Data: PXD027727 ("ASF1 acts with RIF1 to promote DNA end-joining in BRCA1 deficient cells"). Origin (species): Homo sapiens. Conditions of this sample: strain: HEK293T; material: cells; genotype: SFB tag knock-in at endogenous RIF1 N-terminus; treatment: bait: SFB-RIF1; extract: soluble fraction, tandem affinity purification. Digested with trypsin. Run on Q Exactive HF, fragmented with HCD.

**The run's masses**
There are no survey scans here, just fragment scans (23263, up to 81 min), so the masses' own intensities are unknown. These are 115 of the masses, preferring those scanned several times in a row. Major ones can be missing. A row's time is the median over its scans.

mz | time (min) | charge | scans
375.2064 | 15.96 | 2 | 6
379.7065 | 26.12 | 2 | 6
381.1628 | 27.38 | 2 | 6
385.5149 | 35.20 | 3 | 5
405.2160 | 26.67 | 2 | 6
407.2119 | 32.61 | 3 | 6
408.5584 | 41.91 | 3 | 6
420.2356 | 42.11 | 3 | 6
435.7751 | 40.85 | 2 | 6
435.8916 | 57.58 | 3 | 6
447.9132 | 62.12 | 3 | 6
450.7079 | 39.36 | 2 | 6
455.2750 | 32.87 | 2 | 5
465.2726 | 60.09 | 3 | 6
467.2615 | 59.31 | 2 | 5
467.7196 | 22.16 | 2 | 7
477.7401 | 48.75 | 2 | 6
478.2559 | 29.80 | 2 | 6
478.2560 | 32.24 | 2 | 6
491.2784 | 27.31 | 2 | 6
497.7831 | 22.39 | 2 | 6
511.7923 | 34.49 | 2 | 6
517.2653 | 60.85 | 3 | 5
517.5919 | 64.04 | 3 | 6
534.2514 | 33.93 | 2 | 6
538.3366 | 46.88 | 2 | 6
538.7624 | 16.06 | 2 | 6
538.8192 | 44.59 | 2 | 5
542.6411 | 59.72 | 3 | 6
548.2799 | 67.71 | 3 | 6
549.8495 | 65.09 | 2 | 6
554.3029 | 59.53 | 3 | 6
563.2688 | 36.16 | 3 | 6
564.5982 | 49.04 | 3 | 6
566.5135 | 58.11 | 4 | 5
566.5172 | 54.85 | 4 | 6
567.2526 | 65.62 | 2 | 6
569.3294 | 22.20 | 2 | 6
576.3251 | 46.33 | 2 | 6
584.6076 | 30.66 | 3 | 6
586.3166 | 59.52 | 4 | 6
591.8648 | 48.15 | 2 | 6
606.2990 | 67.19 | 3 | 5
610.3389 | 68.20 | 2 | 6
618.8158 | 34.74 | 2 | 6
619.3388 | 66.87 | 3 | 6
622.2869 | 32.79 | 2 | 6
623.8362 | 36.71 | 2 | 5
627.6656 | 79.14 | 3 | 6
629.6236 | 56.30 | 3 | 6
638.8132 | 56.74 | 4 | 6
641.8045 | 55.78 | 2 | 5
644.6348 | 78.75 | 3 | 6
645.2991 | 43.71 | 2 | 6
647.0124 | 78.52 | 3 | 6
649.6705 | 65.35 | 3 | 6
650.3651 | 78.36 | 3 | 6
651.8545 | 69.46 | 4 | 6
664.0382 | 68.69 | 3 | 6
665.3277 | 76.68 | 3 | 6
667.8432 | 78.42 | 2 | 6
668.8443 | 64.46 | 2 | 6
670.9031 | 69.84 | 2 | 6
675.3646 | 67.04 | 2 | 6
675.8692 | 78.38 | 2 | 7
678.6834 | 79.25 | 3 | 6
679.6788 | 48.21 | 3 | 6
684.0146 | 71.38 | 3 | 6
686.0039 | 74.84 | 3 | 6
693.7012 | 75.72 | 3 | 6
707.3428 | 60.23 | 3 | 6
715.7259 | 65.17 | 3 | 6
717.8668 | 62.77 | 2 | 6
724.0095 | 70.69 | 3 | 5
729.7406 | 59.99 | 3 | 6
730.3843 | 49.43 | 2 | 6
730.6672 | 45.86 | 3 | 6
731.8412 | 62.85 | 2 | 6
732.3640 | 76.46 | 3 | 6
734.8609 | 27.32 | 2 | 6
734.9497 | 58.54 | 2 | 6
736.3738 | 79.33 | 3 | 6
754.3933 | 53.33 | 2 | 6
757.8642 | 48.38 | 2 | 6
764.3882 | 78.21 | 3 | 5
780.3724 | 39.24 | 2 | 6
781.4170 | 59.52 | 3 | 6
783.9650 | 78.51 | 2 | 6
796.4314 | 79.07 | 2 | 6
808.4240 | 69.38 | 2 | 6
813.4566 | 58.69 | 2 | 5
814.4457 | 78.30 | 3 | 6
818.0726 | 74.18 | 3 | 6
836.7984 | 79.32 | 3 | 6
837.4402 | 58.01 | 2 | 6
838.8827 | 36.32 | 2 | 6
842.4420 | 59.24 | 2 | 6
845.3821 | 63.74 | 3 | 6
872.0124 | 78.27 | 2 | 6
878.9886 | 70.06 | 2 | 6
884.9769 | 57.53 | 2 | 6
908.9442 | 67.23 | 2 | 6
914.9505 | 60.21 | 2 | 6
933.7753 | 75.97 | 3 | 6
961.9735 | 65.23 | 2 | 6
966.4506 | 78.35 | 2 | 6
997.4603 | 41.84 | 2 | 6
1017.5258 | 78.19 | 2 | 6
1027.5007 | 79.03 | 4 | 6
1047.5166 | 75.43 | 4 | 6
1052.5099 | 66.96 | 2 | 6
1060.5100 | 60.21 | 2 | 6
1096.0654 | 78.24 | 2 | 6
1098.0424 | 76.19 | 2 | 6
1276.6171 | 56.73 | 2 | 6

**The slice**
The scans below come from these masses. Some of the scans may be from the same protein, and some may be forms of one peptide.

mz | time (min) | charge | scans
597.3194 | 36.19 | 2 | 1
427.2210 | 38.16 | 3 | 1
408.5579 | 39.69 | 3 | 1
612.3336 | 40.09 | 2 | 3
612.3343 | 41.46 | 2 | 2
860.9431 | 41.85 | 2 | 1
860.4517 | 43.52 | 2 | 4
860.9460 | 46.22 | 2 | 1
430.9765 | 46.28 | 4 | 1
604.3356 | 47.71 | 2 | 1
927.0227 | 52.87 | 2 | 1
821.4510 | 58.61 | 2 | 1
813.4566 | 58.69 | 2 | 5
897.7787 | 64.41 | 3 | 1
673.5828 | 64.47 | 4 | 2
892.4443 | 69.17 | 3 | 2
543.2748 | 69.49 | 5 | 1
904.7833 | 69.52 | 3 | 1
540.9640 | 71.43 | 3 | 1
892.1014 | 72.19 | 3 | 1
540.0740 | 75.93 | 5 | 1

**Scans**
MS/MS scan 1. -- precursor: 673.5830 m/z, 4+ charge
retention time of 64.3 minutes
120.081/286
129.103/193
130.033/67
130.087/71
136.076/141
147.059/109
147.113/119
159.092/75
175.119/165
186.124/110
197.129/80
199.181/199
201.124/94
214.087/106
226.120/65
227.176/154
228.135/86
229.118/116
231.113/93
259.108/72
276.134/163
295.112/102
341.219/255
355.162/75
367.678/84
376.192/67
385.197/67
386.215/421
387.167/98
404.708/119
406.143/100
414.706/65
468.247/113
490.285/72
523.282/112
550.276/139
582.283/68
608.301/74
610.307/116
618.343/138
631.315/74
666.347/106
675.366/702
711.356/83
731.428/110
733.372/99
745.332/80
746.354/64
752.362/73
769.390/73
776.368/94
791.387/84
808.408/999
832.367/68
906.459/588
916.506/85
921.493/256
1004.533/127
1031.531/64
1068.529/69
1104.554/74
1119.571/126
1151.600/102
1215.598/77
Marked peaks: 175.119 is y1+ | 386.215 is y3+ | 610.307 is y5+ | 711.356 is y6+ | 808.408 is y7+ | 404.708 is y7++ | 921.493 is y8+ | 1068.529 is y9+ | 1215.598 is y10+ | 608.301 is y10++ | 791.387 is y7-NH3+ | 1004.533 is y9-CH4SO+ | 1151.600 is y10-CH4SO+ | 468.247 is b4-NH3+ | 120.081 is imm. F
Top candidate: QLKDNTC[+71.0371]VVEFQFM[+15.9949]LPTSHPNR (90%)
From: Acetyl-CoA carboxylase 1 (ACACA, Q13085)

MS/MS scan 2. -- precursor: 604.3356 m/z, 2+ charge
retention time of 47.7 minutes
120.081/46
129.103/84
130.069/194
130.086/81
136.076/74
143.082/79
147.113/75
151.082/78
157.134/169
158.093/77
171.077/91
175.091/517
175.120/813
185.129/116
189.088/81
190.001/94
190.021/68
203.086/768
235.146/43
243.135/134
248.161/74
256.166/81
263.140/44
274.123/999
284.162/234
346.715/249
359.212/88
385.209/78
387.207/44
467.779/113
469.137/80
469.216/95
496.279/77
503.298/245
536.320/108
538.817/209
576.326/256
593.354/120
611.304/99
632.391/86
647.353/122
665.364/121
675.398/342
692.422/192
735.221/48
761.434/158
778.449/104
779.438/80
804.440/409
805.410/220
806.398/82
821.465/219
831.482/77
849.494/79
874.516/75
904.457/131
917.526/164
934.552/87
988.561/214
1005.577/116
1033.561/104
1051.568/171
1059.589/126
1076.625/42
Marked peaks: 175.120 is y1+ | 593.354 is y4+ | 692.422 is y5+ | 346.715 is y5++ | 821.465 is y6+ | 934.552 is y7+ | 467.779 is y7++ | 503.298 is y8++ | 1076.625 is y9+ | 538.817 is y9++ | 203.086 is b2+ | 274.123 is b3+ | 387.207 is b4+ | 1033.561 is b9+ | 158.093 is y1-NH3+ | 576.326 is y4-NH3+ | 675.398 is y5-NH3+ | 804.440 is y6-NH3+ | 917.526 is y7-NH3+ | 988.561 is y8-NH3+ | 1059.589 is y9-NH3+ | 175.091 is a2+ | 359.212 is a4+ | 143.082 is int(AA) | 157.134 is int(AL-CO) | 185.129 is int(AL) | 235.146 is int(VY-CO) | 243.135 is int(LE) | 256.166 is int(AAL) | 263.140 is int(VY) | 385.209 is int(AALE) | 136.076 is imm. Y
Top candidate: MAALEVYVRR (99%)
From: Acetyl-CoA carboxylase 1 (ACACA, Q13085)

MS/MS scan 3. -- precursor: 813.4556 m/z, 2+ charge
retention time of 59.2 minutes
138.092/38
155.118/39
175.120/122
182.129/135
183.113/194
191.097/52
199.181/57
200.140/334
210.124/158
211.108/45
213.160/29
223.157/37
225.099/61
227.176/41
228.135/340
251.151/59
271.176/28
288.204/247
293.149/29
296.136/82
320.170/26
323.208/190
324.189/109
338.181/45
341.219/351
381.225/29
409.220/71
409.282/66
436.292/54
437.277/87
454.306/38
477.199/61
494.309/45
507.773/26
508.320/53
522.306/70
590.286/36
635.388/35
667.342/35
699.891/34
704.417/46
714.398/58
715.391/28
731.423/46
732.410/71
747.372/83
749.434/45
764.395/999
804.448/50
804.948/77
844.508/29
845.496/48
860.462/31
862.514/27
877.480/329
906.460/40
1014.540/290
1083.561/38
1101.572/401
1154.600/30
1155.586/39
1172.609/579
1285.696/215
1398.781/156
Marked peaks: 175.120 is y1+ | 288.204 is y2+ | 667.342 is y5+ | 764.395 is y6+ | 877.480 is y7+ | 1014.540 is y8+ | 507.773 is y8++ | 1101.572 is y9+ | 1172.609 is y10+ | 1285.696 is y11+ | 1398.781 is y12+ | 699.891 is y12++ | 228.135 is b2+ | 341.219 is b3+ | 454.306 is b4+ | 749.434 is b7+ | 862.514 is b8+ | 271.176 is y2-NH3+ | 747.372 is y6-NH3+ | 1083.561 is y9-H2O+ | 1154.600 is y10-H2O+ | 1155.586 is y10-NH3+ | 210.124 is b2-H2O+ | 211.108 is b2-NH3+ | 323.208 is b3-H2O+ | 324.189 is b3-NH3+ | 436.292 is b4-H2O+ | 437.277 is b4-NH3+ | 731.423 is b7-H2O+ | 732.410 is b7-NH3+ | 844.508 is b8-H2O+ | 845.496 is b8-NH3+ | 200.140 is a2+ | 804.448 is parent-H2O++ | 804.948 is parent-NH3++ | 199.181 is int(LI-CO) | 213.160 is int(VL) | 223.157 is int(HL-CO) | 225.099 is int(SH) | 227.176 is int(LI) | 251.151 is int(HL) | 296.136 is int(ASH) | 320.170 is int(SHL-H2O) | 338.181 is int(SHL) | 409.220 is int(IASH) | 477.199 is int(PSYE) | 590.286 is int(PSYEL)
Top candidate: QVLIASHLPSYELR (99%)
From: Acetyl-CoA carboxylase 1 (ACACA, Q13085)

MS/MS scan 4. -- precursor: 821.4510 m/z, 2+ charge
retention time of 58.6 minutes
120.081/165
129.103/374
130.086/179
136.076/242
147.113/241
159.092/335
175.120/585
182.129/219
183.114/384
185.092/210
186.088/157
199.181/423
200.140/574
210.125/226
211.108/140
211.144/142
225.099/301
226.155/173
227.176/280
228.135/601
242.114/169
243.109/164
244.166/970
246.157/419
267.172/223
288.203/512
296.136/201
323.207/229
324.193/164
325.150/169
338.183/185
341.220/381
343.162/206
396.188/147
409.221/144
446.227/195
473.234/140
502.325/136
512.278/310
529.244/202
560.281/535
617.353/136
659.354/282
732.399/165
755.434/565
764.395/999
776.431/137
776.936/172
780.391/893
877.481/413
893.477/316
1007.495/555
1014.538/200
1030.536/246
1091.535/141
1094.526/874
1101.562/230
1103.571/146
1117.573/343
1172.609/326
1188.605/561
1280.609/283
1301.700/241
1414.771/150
Relative to scan 3, the neutral mass is about 15.99 Da heavier. Shared peaks include that scan's b2+, b3+, y1+, y2+, y6+ and y7+. Moved by the same mass: that scan's y8+ to 1030.536, y9+ to 1117.573, y10+ to 1188.605, y11+ to 1301.700, y12+ to 1414.771.
Marked peaks: 175.120 is y1+ | 288.203 is y2+ | 764.395 is y6+ | 877.481 is y7+ | 1030.536 is y8+ | 1117.573 is y9+ | 1188.605 is y10+ | 1301.700 is y11+ | 1414.771 is y12+ | 228.135 is b2+ | 341.220 is b3+ | 210.125 is b2-H2O+ | 211.108 is b2-NH3+ | 323.207 is b3-H2O+ | 324.193 is b3-NH3+ | 200.140 is a2+ | 136.076 is imm. Y
Top candidate: QVLIASH(ox)LPSYELR (60%); or QVLIASHLP(ox)SYELR (15%)
Positional isomers that this scan does not fully resolve.
From: Acetyl-CoA carboxylase 1 (ACACA, Q13085), if the peptide is right

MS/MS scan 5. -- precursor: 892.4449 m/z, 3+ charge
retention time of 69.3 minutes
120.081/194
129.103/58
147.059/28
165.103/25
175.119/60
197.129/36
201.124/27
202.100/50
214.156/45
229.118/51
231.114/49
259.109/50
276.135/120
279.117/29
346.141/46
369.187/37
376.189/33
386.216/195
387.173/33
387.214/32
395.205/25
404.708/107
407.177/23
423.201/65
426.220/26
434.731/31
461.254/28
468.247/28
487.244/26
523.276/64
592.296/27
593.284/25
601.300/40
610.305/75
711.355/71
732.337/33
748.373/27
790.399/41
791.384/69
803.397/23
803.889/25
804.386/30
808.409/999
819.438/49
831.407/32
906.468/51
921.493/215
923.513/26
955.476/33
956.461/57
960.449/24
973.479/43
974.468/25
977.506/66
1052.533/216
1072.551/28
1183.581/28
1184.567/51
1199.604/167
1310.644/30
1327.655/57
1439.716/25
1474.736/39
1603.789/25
Relative to scan 1, this peptide measures about 15.99 Da lighter. The peaks in common include that scan's y1+, y3+, y5+, y6+, y7+, y7++ and y8+. Shifted by that mass: that scan's y9+ to 1052.533, y10+ to 1199.604.
Marked peaks: 175.119 is y1+ | 386.216 is y3+ | 523.276 is y4+ | 610.305 is y5+ | 711.355 is y6+ | 808.409 is y7+ | 404.708 is y7++ | 921.493 is y8+ | 461.254 is y8++ | 1052.533 is y9+ | 1199.604 is y10+ | 1327.655 is y11+ | 1474.736 is y12+ | 973.479 is b8+ | 487.244 is b8++ | 1072.551 is b9+ | 601.300 is b10++ | 369.187 is y3-NH3+ | 592.296 is y5-H2O+ | 593.284 is y5-NH3+ | 790.399 is y7-H2O+ | 791.384 is y7-NH3+ | 1310.644 is y11-NH3+ | 468.247 is b4-NH3+ | 955.476 is b8-H2O+ | 956.461 is b8-NH3+ | 1183.581 is b10-H2O+ | 1184.567 is b10-NH3+ | 803.397 is b13-H2O++ | 803.889 is b13-NH3++ | 974.468 is b16-NH3++ | 214.156 is a2+ | 201.124 is int(VE-CO) | 229.118 is int(VE) | 276.135 is int(FQ) | 279.117 is int(FM) | 376.189 is int(VEF) | 407.177 is int(QFM) | 423.201 is int(FQF) | 120.081 is imm. F | 804.386 is b13-NH3++ M+1
Top candidate: QLKDNTC[+71.0371]VVEFQFMLPTSHPNR (90%)
From: Acetyl-CoA carboxylase 1 (ACACA, Q13085)

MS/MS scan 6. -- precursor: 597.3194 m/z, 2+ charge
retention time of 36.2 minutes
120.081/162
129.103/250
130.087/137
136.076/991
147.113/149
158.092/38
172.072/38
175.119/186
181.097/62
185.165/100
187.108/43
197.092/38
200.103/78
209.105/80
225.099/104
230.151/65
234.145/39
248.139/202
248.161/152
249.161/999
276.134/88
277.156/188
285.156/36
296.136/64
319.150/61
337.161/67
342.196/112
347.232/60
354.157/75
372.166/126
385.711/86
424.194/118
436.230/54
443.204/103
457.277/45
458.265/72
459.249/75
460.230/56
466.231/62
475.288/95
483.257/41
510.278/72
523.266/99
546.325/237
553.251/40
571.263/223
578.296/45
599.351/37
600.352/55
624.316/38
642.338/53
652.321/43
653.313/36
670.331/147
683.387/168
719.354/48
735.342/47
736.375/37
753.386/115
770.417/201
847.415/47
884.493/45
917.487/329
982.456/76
Marked peaks: 147.113 is y1+ | 248.161 is y2+ | 347.232 is y3+ | 475.288 is y4+ | 546.325 is y5+ | 683.387 is y6+ | 342.196 is y6++ | 770.417 is y7+ | 385.711 is y7++ | 917.487 is y8+ | 459.249 is y8++ | 277.156 is b2+ | 719.354 is b6+ | 847.415 is b7+ | 129.103 is y1-H2O+ | 130.087 is y1-NH3+ | 230.151 is y2-H2O+ | 457.277 is y4-H2O+ | 458.265 is y4-NH3+ | 753.386 is y7-NH3+ | 249.161 is a2+ | 200.103 is int(AQ) | 209.105 is int(HA) | 225.099 is int(SH) | 296.136 is int(SHA) | 337.161 is int(HAQ) | 354.157 is int(FSH-H2O) | 372.166 is int(FSH) | 424.194 is int(SHAQ) | 436.230 is int(HAQV) | 443.204 is int(FSHA) | 120.081 is imm. F | 136.076 is imm. Y
Top candidate: YIFSHAQVTK (99%)
From: Acetyl-CoA carboxylase 1 (ACACA, Q13085)

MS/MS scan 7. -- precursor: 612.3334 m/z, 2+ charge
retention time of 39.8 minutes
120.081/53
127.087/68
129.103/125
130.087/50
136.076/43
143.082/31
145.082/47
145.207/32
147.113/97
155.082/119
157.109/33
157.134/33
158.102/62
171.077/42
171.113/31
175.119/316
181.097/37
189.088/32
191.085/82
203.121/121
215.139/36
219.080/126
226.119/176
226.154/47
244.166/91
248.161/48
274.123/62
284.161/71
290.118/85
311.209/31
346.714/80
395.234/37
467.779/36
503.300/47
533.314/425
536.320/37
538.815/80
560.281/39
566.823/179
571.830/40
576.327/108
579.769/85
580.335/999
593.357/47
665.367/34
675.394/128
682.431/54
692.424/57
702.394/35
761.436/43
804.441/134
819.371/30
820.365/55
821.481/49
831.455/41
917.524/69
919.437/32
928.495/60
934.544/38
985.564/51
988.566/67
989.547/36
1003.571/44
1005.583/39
Relative to scan 2, the neutral mass is about 16.00 Da heavier. The peaks in common include that scan's y1+, y4+, y5+, y5++, y7+, y7++, y8++ and y9++. Shifted by that mass: scan 2's b2+ to 219.080, b3+ to 290.118.
Marked peaks: 175.119 is y1+ | 593.357 is y4+ | 692.424 is y5+ | 346.714 is y5++ | 934.544 is y7+ | 467.779 is y7++ | 1005.583 is y8+ | 503.300 is y8++ | 538.815 is y9++ | 219.080 is b2+ | 290.118 is b3+ | 157.109 is y1-H2O+ | 576.327 is y4-NH3+ | 675.394 is y5-NH3+ | 804.441 is y6-NH3+ | 917.524 is y7-NH3+ | 988.566 is y8-NH3+ | 155.082 is b2-CH4SO+ | 226.119 is b3-CH4SO+ | 191.085 is a2+ | 580.335 is parent-CH4SO++ | 136.076 is imm. Y
Top candidate: M(ox)AALEVYVRR (99%)
From: Acetyl-CoA carboxylase 1 (ACACA, Q13085)

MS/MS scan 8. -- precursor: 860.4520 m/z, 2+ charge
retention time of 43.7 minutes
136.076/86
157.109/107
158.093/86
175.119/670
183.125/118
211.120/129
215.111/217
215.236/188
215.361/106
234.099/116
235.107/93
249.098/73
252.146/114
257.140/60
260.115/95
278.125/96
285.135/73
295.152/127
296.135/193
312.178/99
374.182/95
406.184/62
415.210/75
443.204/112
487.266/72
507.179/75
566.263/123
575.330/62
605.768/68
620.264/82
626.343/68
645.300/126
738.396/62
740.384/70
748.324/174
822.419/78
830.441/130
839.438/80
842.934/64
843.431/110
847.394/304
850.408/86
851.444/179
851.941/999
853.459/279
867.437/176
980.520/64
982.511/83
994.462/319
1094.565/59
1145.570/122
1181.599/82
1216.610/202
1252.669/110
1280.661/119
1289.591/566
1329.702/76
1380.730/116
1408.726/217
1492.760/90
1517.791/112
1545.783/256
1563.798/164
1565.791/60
Marked peaks: 175.119 is y1+ | 312.178 is y2+ | 626.343 is y5+ | 740.384 is y6+ | 853.459 is y7+ | 982.511 is y8+ | 1145.570 is y9+ | 1216.610 is y10+ | 1329.702 is y11+ | 1492.760 is y12+ | 1563.798 is y13+ | 575.330 is b5+ | 738.396 is b6+ | 867.437 is b7+ | 980.520 is b8+ | 1094.565 is b9+ | 1181.599 is b10+ | 1280.661 is b11+ | 1408.726 is b12+ | 1545.783 is b13+ | 157.109 is y1-H2O+ | 158.093 is y1-NH3+ | 295.152 is y2-NH3+ | 211.120 is b2-NH3+ | 374.182 is b3-NH3+ | 487.266 is b4-NH3+ | 850.408 is b7-NH3+ | 839.438 is a7+ | 1252.669 is a11+ | 1380.730 is a12+ | 1517.791 is a13+ | 851.444 is parent-H2O++ | 851.941 is parent-NH3++ | 235.107 is int(AY) | 136.076 is imm. Y
Top candidate: RAYIAYELNSVQHR (99%)
From: Acetyl-CoA carboxylase 1 (ACACA, Q13085)

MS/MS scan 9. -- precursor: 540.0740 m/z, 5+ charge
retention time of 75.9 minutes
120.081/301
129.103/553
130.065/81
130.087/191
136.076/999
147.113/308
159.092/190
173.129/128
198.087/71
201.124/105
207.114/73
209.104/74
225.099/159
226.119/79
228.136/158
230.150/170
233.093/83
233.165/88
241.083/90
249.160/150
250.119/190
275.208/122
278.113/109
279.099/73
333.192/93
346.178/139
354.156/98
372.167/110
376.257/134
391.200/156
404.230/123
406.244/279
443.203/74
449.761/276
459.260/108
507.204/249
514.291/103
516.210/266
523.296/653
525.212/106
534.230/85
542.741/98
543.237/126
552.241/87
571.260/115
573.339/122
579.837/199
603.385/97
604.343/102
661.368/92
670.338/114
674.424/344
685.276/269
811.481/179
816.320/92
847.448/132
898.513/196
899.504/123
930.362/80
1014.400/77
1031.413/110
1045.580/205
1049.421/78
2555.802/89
Marked peaks: 147.113 is y1+ | 275.208 is y2+ | 376.257 is y3+ | 603.385 is y5+ | 674.424 is y6+ | 811.481 is y7+ | 406.244 is y7++ | 898.513 is y8+ | 449.761 is y8++ | 1045.580 is y9+ | 523.296 is y9++ | 579.837 is y10++ | 661.368 is y11++ | 1049.421 is b9+ | 525.212 is b9++ | 129.103 is y1-H2O+ | 130.087 is y1-NH3+ | 514.291 is y9-H2O++ | 241.083 is b2-H2O+ | 685.276 is b6-H2O+ | 816.320 is b7-H2O+ | 930.362 is b8-H2O+ | 1031.413 is b9-H2O+ | 516.210 is b9-H2O++ | 173.129 is int(TV-CO) | 201.124 is int(TV) | 209.104 is int(HA) | 225.099 is int(SH) | 228.136 is int(LN) | 230.150 is int(TK) | 250.119 is int(NY-CO) | 278.113 is int(NY) | 354.156 is int(FSH-H2O) | 372.167 is int(FSH) | 391.200 is int(LNY) | 443.203 is int(FSHA) | 120.081 is imm. F | 136.076 is imm. Y
Top candidate: EENKSDMNTVLNYIFSHAQVTKK (99%)
From: Acetyl-CoA carboxylase 1 (ACACA, Q13085)

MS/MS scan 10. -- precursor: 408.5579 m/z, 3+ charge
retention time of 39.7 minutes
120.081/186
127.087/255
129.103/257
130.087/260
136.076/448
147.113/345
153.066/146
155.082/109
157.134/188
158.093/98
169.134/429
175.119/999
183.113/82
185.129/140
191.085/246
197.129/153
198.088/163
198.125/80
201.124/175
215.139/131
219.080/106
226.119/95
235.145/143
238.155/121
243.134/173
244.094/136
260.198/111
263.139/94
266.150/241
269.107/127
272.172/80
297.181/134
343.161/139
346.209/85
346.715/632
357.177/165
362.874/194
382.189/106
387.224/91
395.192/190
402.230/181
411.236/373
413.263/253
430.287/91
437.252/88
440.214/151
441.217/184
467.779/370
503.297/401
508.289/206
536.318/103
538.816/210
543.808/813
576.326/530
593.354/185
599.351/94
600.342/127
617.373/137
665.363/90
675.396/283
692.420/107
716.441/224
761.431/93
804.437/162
Same neutral mass as scan 7, in a different charge state and at about the same time. Shared peaks include that scan's b2+, y1+, y4+, y5+, y5++, y7++, y8++ and y9++.
Marked peaks: 175.119 is y1+ | 430.287 is y3+ | 593.354 is y4+ | 297.181 is y4++ | 692.420 is y5+ | 346.715 is y5++ | 411.236 is y6++ | 467.779 is y7++ | 503.297 is y8++ | 538.816 is y9++ | 219.080 is b2+ | 158.093 is y1-NH3+ | 413.263 is y3-NH3+ | 576.326 is y4-NH3+ | 675.396 is y5-NH3+ | 804.437 is y6-NH3+ | 402.230 is y6-H2O++ | 155.082 is b2-CH4SO+ | 226.119 is b3-CH4SO+ | 191.085 is a2+ | 387.224 is parent-CH4SO+++ | 157.134 is int(AL-CO) | 185.129 is int(AL) | 215.139 is int(LE-CO) | 235.145 is int(VY-CO) | 243.134 is int(LE) | 263.139 is int(VY) | 136.076 is imm. Y
Top candidate: M(ox)AALEVYVRR (99%)
From: Acetyl-CoA carboxylase 1 (ACACA, Q13085)

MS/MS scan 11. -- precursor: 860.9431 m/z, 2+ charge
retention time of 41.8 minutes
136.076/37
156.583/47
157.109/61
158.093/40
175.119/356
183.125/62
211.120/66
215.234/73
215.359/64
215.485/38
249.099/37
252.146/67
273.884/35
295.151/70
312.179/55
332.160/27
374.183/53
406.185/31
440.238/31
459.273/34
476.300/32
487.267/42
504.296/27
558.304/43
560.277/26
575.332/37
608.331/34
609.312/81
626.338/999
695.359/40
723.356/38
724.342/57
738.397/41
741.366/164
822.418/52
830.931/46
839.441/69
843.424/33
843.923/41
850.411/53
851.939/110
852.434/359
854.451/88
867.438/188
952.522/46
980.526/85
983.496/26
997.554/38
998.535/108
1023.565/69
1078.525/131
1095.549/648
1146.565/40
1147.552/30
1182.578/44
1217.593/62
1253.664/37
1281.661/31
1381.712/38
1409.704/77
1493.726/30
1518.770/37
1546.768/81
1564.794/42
Compared with scan 8, the neutral mass is about 0.98 Da heavier. Recurring here: that scan's b5+, b6+, b7+, b8+, y1+, y2+ and y5+. Shifted by that mass: scan 8's b9+ to 1095.549, b10+ to 1182.578, b11+ to 1281.661, b12+ to 1409.704, b13+ to 1546.768.
Marked peaks: 175.119 is y1+ | 312.179 is y2+ | 440.238 is y3+ | 626.338 is y5+ | 741.366 is y6+ | 854.451 is y7+ | 983.496 is y8+ | 1146.565 is y9+ | 1217.593 is y10+ | 1493.726 is y12+ | 1564.794 is y13+ | 504.296 is b4+ | 575.332 is b5+ | 738.397 is b6+ | 867.438 is b7+ | 980.526 is b8+ | 1095.549 is b9+ | 1182.578 is b10+ | 1281.661 is b11+ | 1409.704 is b12+ | 1546.768 is b13+ | 157.109 is y1-H2O+ | 158.093 is y1-NH3+ | 295.151 is y2-NH3+ | 608.331 is y5-H2O+ | 609.312 is y5-NH3+ | 723.356 is y6-H2O+ | 724.342 is y6-NH3+ | 211.120 is b2-NH3+ | 374.183 is b3-NH3+ | 487.267 is b4-NH3+ | 558.304 is b5-NH3+ | 850.411 is b7-NH3+ | 1078.525 is b9-NH3+ | 476.300 is a4+ | 839.441 is a7+ | 952.522 is a8+ | 1253.664 is a11+ | 1381.712 is a12+ | 1518.770 is a13+ | 851.939 is parent-H2O++ | 852.434 is parent-NH3++ | 136.076 is imm. Y
Top candidate: RAYIAYELN(deam)SVQHR (99%)
From: Acetyl-CoA carboxylase 1 (ACACA, Q13085)

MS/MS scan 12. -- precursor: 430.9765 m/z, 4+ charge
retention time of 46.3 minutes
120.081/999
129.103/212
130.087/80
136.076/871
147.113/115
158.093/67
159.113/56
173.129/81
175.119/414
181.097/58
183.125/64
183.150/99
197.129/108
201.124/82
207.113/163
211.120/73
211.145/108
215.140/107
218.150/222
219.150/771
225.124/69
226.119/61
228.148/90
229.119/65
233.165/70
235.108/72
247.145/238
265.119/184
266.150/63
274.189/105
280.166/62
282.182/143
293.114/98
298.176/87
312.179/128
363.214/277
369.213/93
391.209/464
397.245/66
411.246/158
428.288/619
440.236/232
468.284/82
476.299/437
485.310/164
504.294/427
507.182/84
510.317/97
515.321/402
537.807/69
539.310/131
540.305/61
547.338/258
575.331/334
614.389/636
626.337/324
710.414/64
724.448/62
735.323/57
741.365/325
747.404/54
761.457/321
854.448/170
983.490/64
Same neutral mass as scan 11, in a different charge state, but 4 min later. The peaks in common include that scan's b5+, y1+, y2+, y3+, y5+, y6+, y7+ and y8+.
Marked peaks: 175.119 is y1+ | 312.179 is y2+ | 440.236 is y3+ | 539.310 is y4+ | 626.337 is y5+ | 741.365 is y6+ | 854.448 is y7+ | 983.490 is y8+ | 228.148 is b2+ | 391.209 is b3+ | 504.294 is b4+ | 575.331 is b5+ | 158.093 is y1-NH3+ | 211.120 is b2-NH3+ | 363.214 is a3+ | 476.299 is a4+ | 547.338 is a5+ | 136.076 is imm. Y
Top candidate: RAYIAYELN(deam)SVQHR (99%)
From: Acetyl-CoA carboxylase 1 (ACACA, Q13085)

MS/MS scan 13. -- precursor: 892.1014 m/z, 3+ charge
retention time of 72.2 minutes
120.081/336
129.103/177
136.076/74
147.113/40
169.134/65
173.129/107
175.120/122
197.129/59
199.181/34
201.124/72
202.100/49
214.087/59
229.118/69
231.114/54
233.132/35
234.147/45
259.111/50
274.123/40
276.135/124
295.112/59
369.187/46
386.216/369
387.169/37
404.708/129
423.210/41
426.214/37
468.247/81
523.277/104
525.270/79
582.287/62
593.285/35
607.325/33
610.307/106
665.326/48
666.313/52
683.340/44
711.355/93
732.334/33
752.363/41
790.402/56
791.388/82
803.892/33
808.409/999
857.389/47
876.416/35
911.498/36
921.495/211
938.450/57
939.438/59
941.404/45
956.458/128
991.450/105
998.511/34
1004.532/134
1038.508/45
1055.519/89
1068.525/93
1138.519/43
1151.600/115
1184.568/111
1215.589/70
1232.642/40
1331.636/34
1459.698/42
Against scan 1, the neutral mass is about 17.02 Da lighter. The peaks in common include scan 1's y3+, y5+, y6+, y7+, y7++, y8+, y9+ and y10+.
Marked peaks: 175.120 is y1+ | 386.216 is y3+ | 523.277 is y4+ | 610.307 is y5+ | 711.355 is y6+ | 808.409 is y7+ | 404.708 is y7++ | 921.495 is y8+ | 1068.525 is y9+ | 1215.589 is y10+ | 468.247 is b4+ | 582.287 is b5+ | 683.340 is b6+ | 857.389 is b7+ | 956.458 is b8+ | 1055.519 is b9+ | 1184.568 is b10+ | 1331.636 is b11+ | 666.313 is b11++ | 1459.698 is b12+ | 803.892 is b13++ | 369.187 is y3-NH3+ | 593.285 is y5-NH3+ | 790.402 is y7-H2O+ | 791.388 is y7-NH3+ | 1004.532 is y9-CH4SO+ | 1151.600 is y10-CH4SO+ | 665.326 is b6-H2O+ | 938.450 is b8-H2O+ | 939.438 is b8-NH3+ | 1038.508 is b9-NH3+ | 197.129 is a2+ | 201.124 is int(VE-CO) | 229.118 is int(VE) | 274.123 is int(C[+71.0371]V) | 276.135 is int(FQ) | 295.112 is int(FM[+15.9949]) | 120.081 is imm. F
Top candidate: [-17.0265]-QLKDNTC[+71.0371]VVEFQFM[+15.9949]LPTSHPNR (90%)
From: Acetyl-CoA carboxylase 1 (ACACA, Q13085)

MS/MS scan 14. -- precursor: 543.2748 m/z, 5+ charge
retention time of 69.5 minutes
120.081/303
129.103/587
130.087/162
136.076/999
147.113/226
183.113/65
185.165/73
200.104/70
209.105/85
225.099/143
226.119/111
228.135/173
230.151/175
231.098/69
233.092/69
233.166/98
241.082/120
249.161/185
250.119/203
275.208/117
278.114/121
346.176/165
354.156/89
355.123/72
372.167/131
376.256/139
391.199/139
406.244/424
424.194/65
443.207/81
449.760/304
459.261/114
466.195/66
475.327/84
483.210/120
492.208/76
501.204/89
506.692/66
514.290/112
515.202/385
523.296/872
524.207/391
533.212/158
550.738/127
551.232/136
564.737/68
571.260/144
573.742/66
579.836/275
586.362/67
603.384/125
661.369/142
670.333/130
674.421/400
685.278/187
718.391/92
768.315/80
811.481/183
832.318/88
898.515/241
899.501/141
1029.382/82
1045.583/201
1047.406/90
Compared with scan 9, the neutral mass is about 16.00 Da heavier. Recurring here: scan 9's y7+, y7++, y8+, y8++, y9+, y9++, y10++ and y11++. Moved by the same mass, divided by the ion's charge: that scan's b9++ to 533.212.
Marked peaks: 147.113 is y1+ | 275.208 is y2+ | 376.256 is y3+ | 475.327 is y4+ | 603.384 is y5+ | 674.421 is y6+ | 811.481 is y7+ | 406.244 is y7++ | 898.515 is y8+ | 449.760 is y8++ | 1045.583 is y9+ | 523.296 is y9++ | 579.836 is y10++ | 661.369 is y11++ | 718.391 is y12++ | 533.212 is b9++ | 129.103 is y1-H2O+ | 130.087 is y1-NH3+ | 586.362 is y5-NH3+ | 514.290 is y9-H2O++ | 241.082 is b2-H2O+ | 355.123 is b3-H2O+ | 685.278 is b6-H2O+ | 832.318 is b7-H2O+ | 1047.406 is b9-H2O+ | 524.207 is b9-H2O++ | 573.742 is b10-H2O++ | 231.098 is a2+ | 200.104 is int(AQ) | 209.105 is int(HA) | 225.099 is int(SH) | 228.135 is int(LN) | 230.151 is int(TK) | 250.119 is int(NY-CO) | 278.114 is int(NY) | 354.156 is int(FSH-H2O) | 372.167 is int(FSH) | 391.199 is int(LNY) | 424.194 is int(SHAQ) | 443.207 is int(FSHA) | 120.081 is imm. F | 136.076 is imm. Y
Top candidate: EENKSDM(ox)NTVLNYIFSHAQVTKK (99%)
From: Acetyl-CoA carboxylase 1 (ACACA, Q13085)

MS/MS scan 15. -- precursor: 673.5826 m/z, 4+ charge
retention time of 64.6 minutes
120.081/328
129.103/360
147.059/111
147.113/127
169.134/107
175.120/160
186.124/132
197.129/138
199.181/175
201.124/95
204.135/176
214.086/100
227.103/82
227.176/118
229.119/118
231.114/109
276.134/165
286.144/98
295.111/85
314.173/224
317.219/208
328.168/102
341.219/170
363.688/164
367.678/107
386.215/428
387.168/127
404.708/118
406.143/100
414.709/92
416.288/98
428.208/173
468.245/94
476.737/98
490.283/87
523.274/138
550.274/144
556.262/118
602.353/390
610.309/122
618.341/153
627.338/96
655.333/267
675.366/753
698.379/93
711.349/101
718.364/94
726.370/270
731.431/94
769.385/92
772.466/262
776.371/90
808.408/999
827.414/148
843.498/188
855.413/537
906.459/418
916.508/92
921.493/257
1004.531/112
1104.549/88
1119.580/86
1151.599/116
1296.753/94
The same precursor as scan 1 and at about the same time. The peaks in common include that scan's y1+, y3+, y5+, y6+, y7+, y7++ and y8+.
Marked peaks: 175.120 is y1+ | 386.215 is y3+ | 523.274 is y4+ | 610.309 is y5+ | 711.349 is y6+ | 808.408 is y7+ | 404.708 is y7++ | 921.493 is y8+ | 1004.531 is y9-CH4SO+ | 1151.599 is y10-CH4SO+ | 468.245 is b4-NH3+ | 120.081 is imm. F
Top candidate: QLKDNTC[+71.0371]VVEFQFM[+15.9949]LPTSHPNR (90%)
From: Acetyl-CoA carboxylase 1 (ACACA, Q13085)

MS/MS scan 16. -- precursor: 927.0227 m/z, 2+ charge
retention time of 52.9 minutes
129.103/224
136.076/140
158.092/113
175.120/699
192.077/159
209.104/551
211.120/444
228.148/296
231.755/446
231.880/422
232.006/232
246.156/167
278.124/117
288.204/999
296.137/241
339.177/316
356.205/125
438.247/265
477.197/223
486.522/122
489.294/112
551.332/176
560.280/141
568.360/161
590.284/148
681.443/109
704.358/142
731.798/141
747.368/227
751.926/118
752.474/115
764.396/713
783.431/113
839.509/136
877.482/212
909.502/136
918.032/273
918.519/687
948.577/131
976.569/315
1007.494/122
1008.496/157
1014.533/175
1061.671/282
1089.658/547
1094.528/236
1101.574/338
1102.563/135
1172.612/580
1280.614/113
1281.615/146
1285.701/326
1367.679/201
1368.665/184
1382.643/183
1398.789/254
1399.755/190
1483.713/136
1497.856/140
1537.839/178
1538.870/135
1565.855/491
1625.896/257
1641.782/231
Against scan 3, this peptide measures about 227.13 Da heavier. Recurring here: scan 3's y2+, y6+, y7+, y8+, y9+, y10+, y11+ and y12+. Moved by the same mass: scan 3's b3+ to 568.360 (b5+ here), b4+ to 681.443 (b6+ here), b7+ to 976.569 (b9+ here), b8+ to 1089.658 (b10+ here).
Marked peaks: 175.120 is y1+ | 288.204 is y2+ | 764.396 is y6+ | 877.482 is y7+ | 1014.533 is y8+ | 1101.574 is y9+ | 1172.612 is y10+ | 1285.701 is y11+ | 1398.789 is y12+ | 1497.856 is y13+ | 1625.896 is y14+ | 228.148 is b2+ | 356.205 is b3+ | 568.360 is b5+ | 681.443 is b6+ | 752.474 is b7+ | 839.509 is b8+ | 976.569 is b9+ | 1089.658 is b10+ | 1565.855 is b14+ | 783.431 is b14++ | 158.092 is y1-NH3+ | 747.368 is y6-NH3+ | 211.120 is b2-NH3+ | 339.177 is b3-NH3+ | 438.247 is b4-NH3+ | 551.332 is b5-NH3+ | 948.577 is a9+ | 918.032 is parent-H2O++ | 918.519 is parent-NH3++ | 278.124 is int(ASH-H2O) | 296.137 is int(ASH) | 477.197 is int(PSYE) | 590.284 is int(PSYEL) | 136.076 is imm. Y
Top candidate: ARQVLIASHLPSYELR (99%)
From: Acetyl-CoA carboxylase 1 (ACACA, Q13085)

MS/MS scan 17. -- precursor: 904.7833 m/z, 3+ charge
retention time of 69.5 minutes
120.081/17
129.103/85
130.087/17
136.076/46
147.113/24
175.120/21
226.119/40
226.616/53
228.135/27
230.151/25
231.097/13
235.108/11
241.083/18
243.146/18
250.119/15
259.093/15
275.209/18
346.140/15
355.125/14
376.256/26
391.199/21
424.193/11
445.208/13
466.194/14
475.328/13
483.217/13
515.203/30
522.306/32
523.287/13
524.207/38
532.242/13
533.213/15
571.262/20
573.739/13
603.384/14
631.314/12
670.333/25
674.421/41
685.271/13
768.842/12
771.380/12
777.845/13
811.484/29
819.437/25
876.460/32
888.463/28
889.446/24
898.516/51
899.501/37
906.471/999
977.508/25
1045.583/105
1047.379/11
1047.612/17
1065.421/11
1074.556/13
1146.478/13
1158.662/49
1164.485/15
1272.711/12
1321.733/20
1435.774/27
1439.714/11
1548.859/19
Same neutral mass as scan 14, in a different charge state and at about the same time. Shared peaks include scan 14's y2+, y3+, y4+, y5+, y6+, y7+, y8+ and y9+.
Marked peaks: 147.113 is y1+ | 275.209 is y2+ | 376.256 is y3+ | 475.328 is y4+ | 603.384 is y5+ | 674.421 is y6+ | 811.484 is y7+ | 898.516 is y8+ | 1045.583 is y9+ | 1158.662 is y10+ | 1321.733 is y11+ | 1435.774 is y12+ | 1548.859 is y13+ | 259.093 is b2+ | 1065.421 is b9+ | 533.213 is b9++ | 1164.485 is b10+ | 777.845 is b13++ | 129.103 is y1-H2O+ | 130.087 is y1-NH3+ | 241.083 is b2-H2O+ | 355.125 is b3-H2O+ | 483.217 is b4-H2O+ | 524.207 is b9-H2O++ | 1146.478 is b10-H2O+ | 573.739 is b10-H2O++ | 768.842 is b13-H2O++ | 231.097 is a2+ | 391.199 is int(LNY) | 424.193 is int(SHAQ) | 445.208 is int(NKSD) | 120.081 is imm. F | 136.076 is imm. Y
Top candidate: EENKSDM(ox)NTVLNYIFSHAQVTKK (99%)
From: Acetyl-CoA carboxylase 1 (ACACA, Q13085)

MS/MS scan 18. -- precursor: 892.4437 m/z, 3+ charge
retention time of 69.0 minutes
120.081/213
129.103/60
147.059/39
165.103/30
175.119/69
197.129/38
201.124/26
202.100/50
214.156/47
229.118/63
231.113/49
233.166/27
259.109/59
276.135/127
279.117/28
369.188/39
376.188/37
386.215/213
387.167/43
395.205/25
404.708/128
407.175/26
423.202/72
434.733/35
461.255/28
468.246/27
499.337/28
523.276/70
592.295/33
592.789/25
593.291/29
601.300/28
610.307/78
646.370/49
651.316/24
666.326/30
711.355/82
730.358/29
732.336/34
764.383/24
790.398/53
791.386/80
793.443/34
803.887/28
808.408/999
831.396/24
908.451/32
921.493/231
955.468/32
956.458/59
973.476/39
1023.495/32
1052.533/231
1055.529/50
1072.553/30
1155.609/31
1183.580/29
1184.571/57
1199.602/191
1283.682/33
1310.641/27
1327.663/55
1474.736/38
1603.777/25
Same precursor as scan 5 and at about the same time. Recurring here: that scan's y7+, y7++, y8+, y8++, y9+, y10+, y11+ and y12+.
Marked peaks: 175.119 is y1+ | 386.215 is y3+ | 523.276 is y4+ | 610.307 is y5+ | 711.355 is y6+ | 808.408 is y7+ | 404.708 is y7++ | 921.493 is y8+ | 461.255 is y8++ | 1052.533 is y9+ | 1199.602 is y10+ | 1327.663 is y11+ | 1474.736 is y12+ | 1603.777 is y13+ | 973.476 is b8+ | 1072.553 is b9+ | 601.300 is b10++ | 369.188 is y3-NH3+ | 592.295 is y5-H2O+ | 790.398 is y7-H2O+ | 791.386 is y7-NH3+ | 1310.641 is y11-NH3+ | 468.246 is b4-NH3+ | 955.468 is b8-H2O+ | 956.458 is b8-NH3+ | 1055.529 is b9-NH3+ | 1183.580 is b10-H2O+ | 1184.571 is b10-NH3+ | 592.789 is b10-NH3++ | 666.326 is b11-NH3++ | 803.887 is b13-NH3++ | 214.156 is a2+ | 201.124 is int(VE-CO) | 229.118 is int(VE) | 276.135 is int(FQ) | 279.117 is int(FM) | 376.188 is int(VEF) | 407.175 is int(QFM) | 423.202 is int(FQF) | 120.081 is imm. F | 593.291 is b10-NH3++ M+1
Top candidate: QLKDNTC[+71.0371]VVEFQFMLPTSHPNR (90%)
From: Acetyl-CoA carboxylase 1 (ACACA, Q13085)

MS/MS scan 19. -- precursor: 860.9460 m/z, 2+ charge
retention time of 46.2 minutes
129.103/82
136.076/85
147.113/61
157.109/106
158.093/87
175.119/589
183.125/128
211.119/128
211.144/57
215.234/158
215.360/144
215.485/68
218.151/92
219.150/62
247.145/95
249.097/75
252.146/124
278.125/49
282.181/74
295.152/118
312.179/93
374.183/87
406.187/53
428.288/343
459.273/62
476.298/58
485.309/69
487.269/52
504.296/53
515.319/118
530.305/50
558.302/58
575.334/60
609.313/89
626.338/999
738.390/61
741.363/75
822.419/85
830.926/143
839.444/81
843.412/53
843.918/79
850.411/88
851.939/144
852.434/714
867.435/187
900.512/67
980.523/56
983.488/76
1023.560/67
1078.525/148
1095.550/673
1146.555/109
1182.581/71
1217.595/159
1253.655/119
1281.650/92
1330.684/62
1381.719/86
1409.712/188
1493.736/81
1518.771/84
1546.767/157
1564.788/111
The same neutral mass as scan 12, at another charge and at about the same time. Recurring here: that scan's b4+, b5+, y1+, y2+, y5+, y6+ and y8+.
Marked peaks: 175.119 is y1+ | 312.179 is y2+ | 626.338 is y5+ | 741.363 is y6+ | 983.488 is y8+ | 1146.555 is y9+ | 1217.595 is y10+ | 1330.684 is y11+ | 1493.736 is y12+ | 1564.788 is y13+ | 504.296 is b4+ | 575.334 is b5+ | 738.390 is b6+ | 867.435 is b7+ | 980.523 is b8+ | 1095.550 is b9+ | 1182.581 is b10+ | 1281.650 is b11+ | 1409.712 is b12+ | 1546.767 is b13+ | 157.109 is y1-H2O+ | 158.093 is y1-NH3+ | 295.152 is y2-NH3+ | 609.313 is y5-NH3+ | 211.119 is b2-NH3+ | 374.183 is b3-NH3+ | 487.269 is b4-NH3+ | 558.302 is b5-NH3+ | 850.411 is b7-NH3+ | 1078.525 is b9-NH3+ | 476.298 is a4+ | 839.444 is a7+ | 1253.655 is a11+ | 1381.719 is a12+ | 1518.771 is a13+ | 851.939 is parent-H2O++ | 852.434 is parent-NH3++ | 136.076 is imm. Y
Top candidate: RAYIAYELN(deam)SVQHR (99%)
From: Acetyl-CoA carboxylase 1 (ACACA, Q13085)

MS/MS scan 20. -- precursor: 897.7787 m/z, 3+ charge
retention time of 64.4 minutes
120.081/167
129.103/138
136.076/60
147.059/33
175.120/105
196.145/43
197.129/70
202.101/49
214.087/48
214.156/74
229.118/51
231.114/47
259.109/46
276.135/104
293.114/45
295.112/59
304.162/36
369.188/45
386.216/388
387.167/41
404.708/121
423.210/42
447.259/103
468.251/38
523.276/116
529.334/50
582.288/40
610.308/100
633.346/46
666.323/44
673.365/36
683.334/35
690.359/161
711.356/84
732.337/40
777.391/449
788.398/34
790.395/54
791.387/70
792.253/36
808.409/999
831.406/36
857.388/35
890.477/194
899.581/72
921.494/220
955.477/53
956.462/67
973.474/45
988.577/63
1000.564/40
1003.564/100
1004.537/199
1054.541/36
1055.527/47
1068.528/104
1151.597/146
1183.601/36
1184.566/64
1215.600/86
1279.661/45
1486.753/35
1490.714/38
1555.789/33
Same neutral mass as scan 1, at another charge and at about the same time. The peaks in common include scan 1's y3+, y5+, y6+, y7+, y7++, y8+, y9+ and y10+.
Marked peaks: 175.120 is y1+ | 386.216 is y3+ | 523.276 is y4+ | 610.308 is y5+ | 711.356 is y6+ | 808.409 is y7+ | 404.708 is y7++ | 921.494 is y8+ | 1068.528 is y9+ | 1215.600 is y10+ | 1490.714 is y12+ | 973.474 is b8+ | 369.188 is y3-NH3+ | 790.395 is y7-H2O+ | 791.387 is y7-NH3+ | 1004.537 is y9-CH4SO+ | 1151.597 is y10-CH4SO+ | 1279.661 is y11-CH4SO+ | 468.251 is b4-NH3+ | 582.288 is b5-NH3+ | 683.334 is b6-NH3+ | 857.388 is b7-NH3+ | 955.477 is b8-H2O+ | 956.462 is b8-NH3+ | 1054.541 is b9-H2O+ | 1055.527 is b9-NH3+ | 1184.566 is b10-NH3+ | 666.323 is b11-NH3++ | 214.156 is a2+ | 229.118 is int(VE) | 276.135 is int(FQ) | 295.112 is int(FM[+15.9949]) | 120.081 is imm. F
Top candidate: QLKDNTC[+71.0371]VVEFQFM[+15.9949]LPTSHPNR (90%)
From: Acetyl-CoA carboxylase 1 (ACACA, Q13085)

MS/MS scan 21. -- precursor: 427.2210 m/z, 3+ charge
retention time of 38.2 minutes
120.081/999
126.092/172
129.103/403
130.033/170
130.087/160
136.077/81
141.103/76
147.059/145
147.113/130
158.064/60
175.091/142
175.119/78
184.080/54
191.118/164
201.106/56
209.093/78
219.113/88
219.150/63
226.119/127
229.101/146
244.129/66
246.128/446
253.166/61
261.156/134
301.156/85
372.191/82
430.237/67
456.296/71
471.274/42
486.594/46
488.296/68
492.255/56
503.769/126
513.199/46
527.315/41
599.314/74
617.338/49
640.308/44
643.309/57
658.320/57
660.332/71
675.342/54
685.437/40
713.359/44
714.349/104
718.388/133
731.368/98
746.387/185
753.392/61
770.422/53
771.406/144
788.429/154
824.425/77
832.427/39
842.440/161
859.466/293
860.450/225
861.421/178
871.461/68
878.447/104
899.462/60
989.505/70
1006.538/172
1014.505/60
Marked peaks: 147.113 is y1+ | 261.156 is y2+ | 675.342 is y5+ | 788.429 is y6+ | 859.466 is y7+ | 430.237 is y7++ | 1006.538 is y8+ | 503.769 is y8++ | 129.103 is y1-H2O+ | 130.087 is y1-NH3+ | 244.129 is y2-NH3+ | 372.191 is y3-H2O+ | 658.320 is y5-NH3+ | 770.422 is y6-H2O+ | 771.406 is y6-NH3+ | 842.440 is y7-NH3+ | 989.505 is y8-NH3+ | 147.059 is a1+ | 246.128 is a2+ | 191.118 is int(FA-CO) | 219.113 is int(FA) | 488.296 is int(FALR) | 120.081 is imm. F
Top candidate: C[+71.0371]VFALREENK (90%)
From: Acetyl-CoA carboxylase 1 (ACACA, Q13085)

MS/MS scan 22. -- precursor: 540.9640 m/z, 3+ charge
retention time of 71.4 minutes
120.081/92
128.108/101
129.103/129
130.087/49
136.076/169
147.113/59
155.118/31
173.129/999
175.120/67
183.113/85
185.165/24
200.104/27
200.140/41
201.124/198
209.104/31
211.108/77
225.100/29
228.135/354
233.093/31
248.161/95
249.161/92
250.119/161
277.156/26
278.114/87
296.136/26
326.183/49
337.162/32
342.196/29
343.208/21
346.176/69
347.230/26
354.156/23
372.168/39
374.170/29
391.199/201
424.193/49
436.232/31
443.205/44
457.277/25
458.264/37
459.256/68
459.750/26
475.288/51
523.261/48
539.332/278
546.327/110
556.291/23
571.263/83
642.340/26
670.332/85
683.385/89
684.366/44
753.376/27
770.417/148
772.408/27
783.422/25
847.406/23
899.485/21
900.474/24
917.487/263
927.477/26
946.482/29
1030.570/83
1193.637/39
Compared with scan 6, the neutral mass is about 427.25 Da heavier. Recurring here: scan 6's y2+, y3+, y4+, y5+, y6+, y6++, y7+ and y8+.
Marked peaks: 147.113 is y1+ | 248.161 is y2+ | 347.230 is y3+ | 475.288 is y4+ | 546.327 is y5+ | 683.385 is y6+ | 342.196 is y6++ | 770.417 is y7+ | 917.487 is y8+ | 1030.570 is y9+ | 1193.637 is y10+ | 201.124 is b2+ | 129.103 is y1-H2O+ | 130.087 is y1-NH3+ | 457.277 is y4-H2O+ | 458.264 is y4-NH3+ | 183.113 is b2-H2O+ | 173.129 is a2+ | 200.104 is int(AQ) | 200.140 is int(LN-CO) | 209.104 is int(HA) | 225.100 is int(SH) | 228.135 is int(LN) | 249.161 is int(YI-CO) | 250.119 is int(NY-CO) | 277.156 is int(YI) | 278.114 is int(NY) | 296.136 is int(SHA) | 337.162 is int(HAQ) | 354.156 is int(FSH-H2O) | 372.168 is int(FSH) | 391.199 is int(LNY) | 424.193 is int(SHAQ) | 436.232 is int(HAQV) | 443.205 is int(FSHA) | 120.081 is imm. F | 136.076 is imm. Y
Top candidate: TVLNYIFSHAQVTK (99%)
From: Acetyl-CoA carboxylase 1 (ACACA, Q13085)

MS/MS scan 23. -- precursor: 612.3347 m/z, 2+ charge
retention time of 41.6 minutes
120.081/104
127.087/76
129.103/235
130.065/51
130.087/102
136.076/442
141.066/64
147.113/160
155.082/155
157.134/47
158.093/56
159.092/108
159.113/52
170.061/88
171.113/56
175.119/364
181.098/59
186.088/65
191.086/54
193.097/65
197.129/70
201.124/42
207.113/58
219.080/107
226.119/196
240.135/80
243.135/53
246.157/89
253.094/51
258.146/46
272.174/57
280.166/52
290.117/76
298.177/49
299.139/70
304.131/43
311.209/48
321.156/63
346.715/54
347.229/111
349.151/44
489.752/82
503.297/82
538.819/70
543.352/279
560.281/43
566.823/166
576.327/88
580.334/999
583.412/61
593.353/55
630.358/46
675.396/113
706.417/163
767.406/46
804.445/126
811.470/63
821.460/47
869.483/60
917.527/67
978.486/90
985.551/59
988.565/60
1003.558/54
Same precursor as scan 7, but 2 min later. The peaks in common include scan 7's b2+, b3+, y1+, y4+, y5++, y8++ and y9++.
Marked peaks: 175.119 is y1+ | 593.353 is y4+ | 346.715 is y5++ | 821.460 is y6+ | 503.297 is y8++ | 538.819 is y9++ | 219.080 is b2+ | 290.117 is b3+ | 158.093 is y1-NH3+ | 576.327 is y4-NH3+ | 675.396 is y5-NH3+ | 804.445 is y6-NH3+ | 917.527 is y7-NH3+ | 988.565 is y8-NH3+ | 155.082 is b2-CH4SO+ | 226.119 is b3-CH4SO+ | 985.551 is b9-CH4SO+ | 191.086 is a2+ | 580.334 is parent-CH4SO++ | 136.076 is imm. Y
Top candidate: M(ox)AALEVYVRR (99%)
From: Acetyl-CoA carboxylase 1 (ACACA, Q13085)

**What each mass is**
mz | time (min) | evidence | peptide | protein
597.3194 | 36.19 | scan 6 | YIFSHAQVTK | ACACA
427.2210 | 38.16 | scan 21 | C[+71.0371]VFALREENK | ACACA
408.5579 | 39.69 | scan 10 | M(ox)AALEVYVRR | ACACA
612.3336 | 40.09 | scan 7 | M(ox)AALEVYVRR | ACACA
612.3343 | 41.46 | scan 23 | M(ox)AALEVYVRR | ACACA
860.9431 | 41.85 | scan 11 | RAYIAYELN(deam)SVQHR | ACACA
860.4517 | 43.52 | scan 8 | RAYIAYELNSVQHR | ACACA
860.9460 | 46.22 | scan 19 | RAYIAYELN(deam)SVQHR | ACACA
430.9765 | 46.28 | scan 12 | RAYIAYELN(deam)SVQHR | ACACA
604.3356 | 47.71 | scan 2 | MAALEVYVRR | ACACA
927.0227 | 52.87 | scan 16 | ARQVLIASHLPSYELR | ACACA
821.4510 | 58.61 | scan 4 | QVLIASH(ox)LPSYELR (uncertain) | ACACA, if the peptide is right
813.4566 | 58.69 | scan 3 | QVLIASHLPSYELR | ACACA
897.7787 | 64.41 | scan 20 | QLKDNTC[+71.0371]VVEFQFM[+15.9949]LPTSHPNR | ACACA
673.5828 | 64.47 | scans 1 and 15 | QLKDNTC[+71.0371]VVEFQFM[+15.9949]LPTSHPNR | ACACA
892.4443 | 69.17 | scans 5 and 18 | QLKDNTC[+71.0371]VVEFQFMLPTSHPNR | ACACA
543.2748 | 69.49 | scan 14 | EENKSDM(ox)NTVLNYIFSHAQVTKK | ACACA
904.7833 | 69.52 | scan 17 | EENKSDM(ox)NTVLNYIFSHAQVTKK | ACACA
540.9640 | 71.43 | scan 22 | TVLNYIFSHAQVTK | ACACA
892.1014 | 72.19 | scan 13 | [-17.0265]-QLKDNTC[+71.0371]VVEFQFM[+15.9949]LPTSHPNR | ACACA
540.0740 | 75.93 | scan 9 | EENKSDMNTVLNYIFSHAQVTKK | ACACA

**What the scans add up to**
- Scans 1, 2, 3, 5, 6, 7, 8, 9, 10, 11, 12, 13, 14, 15, 16, 17, 18, 19, 20, 21, 22 and 23: 9 peptides of Acetyl-CoA carboxylase 1 (ACACA, Q13085). These scans cover residues 1009-1037, 1081-1096 and 1147-1191 of its 2346 residues. Scan 4 may belong here too.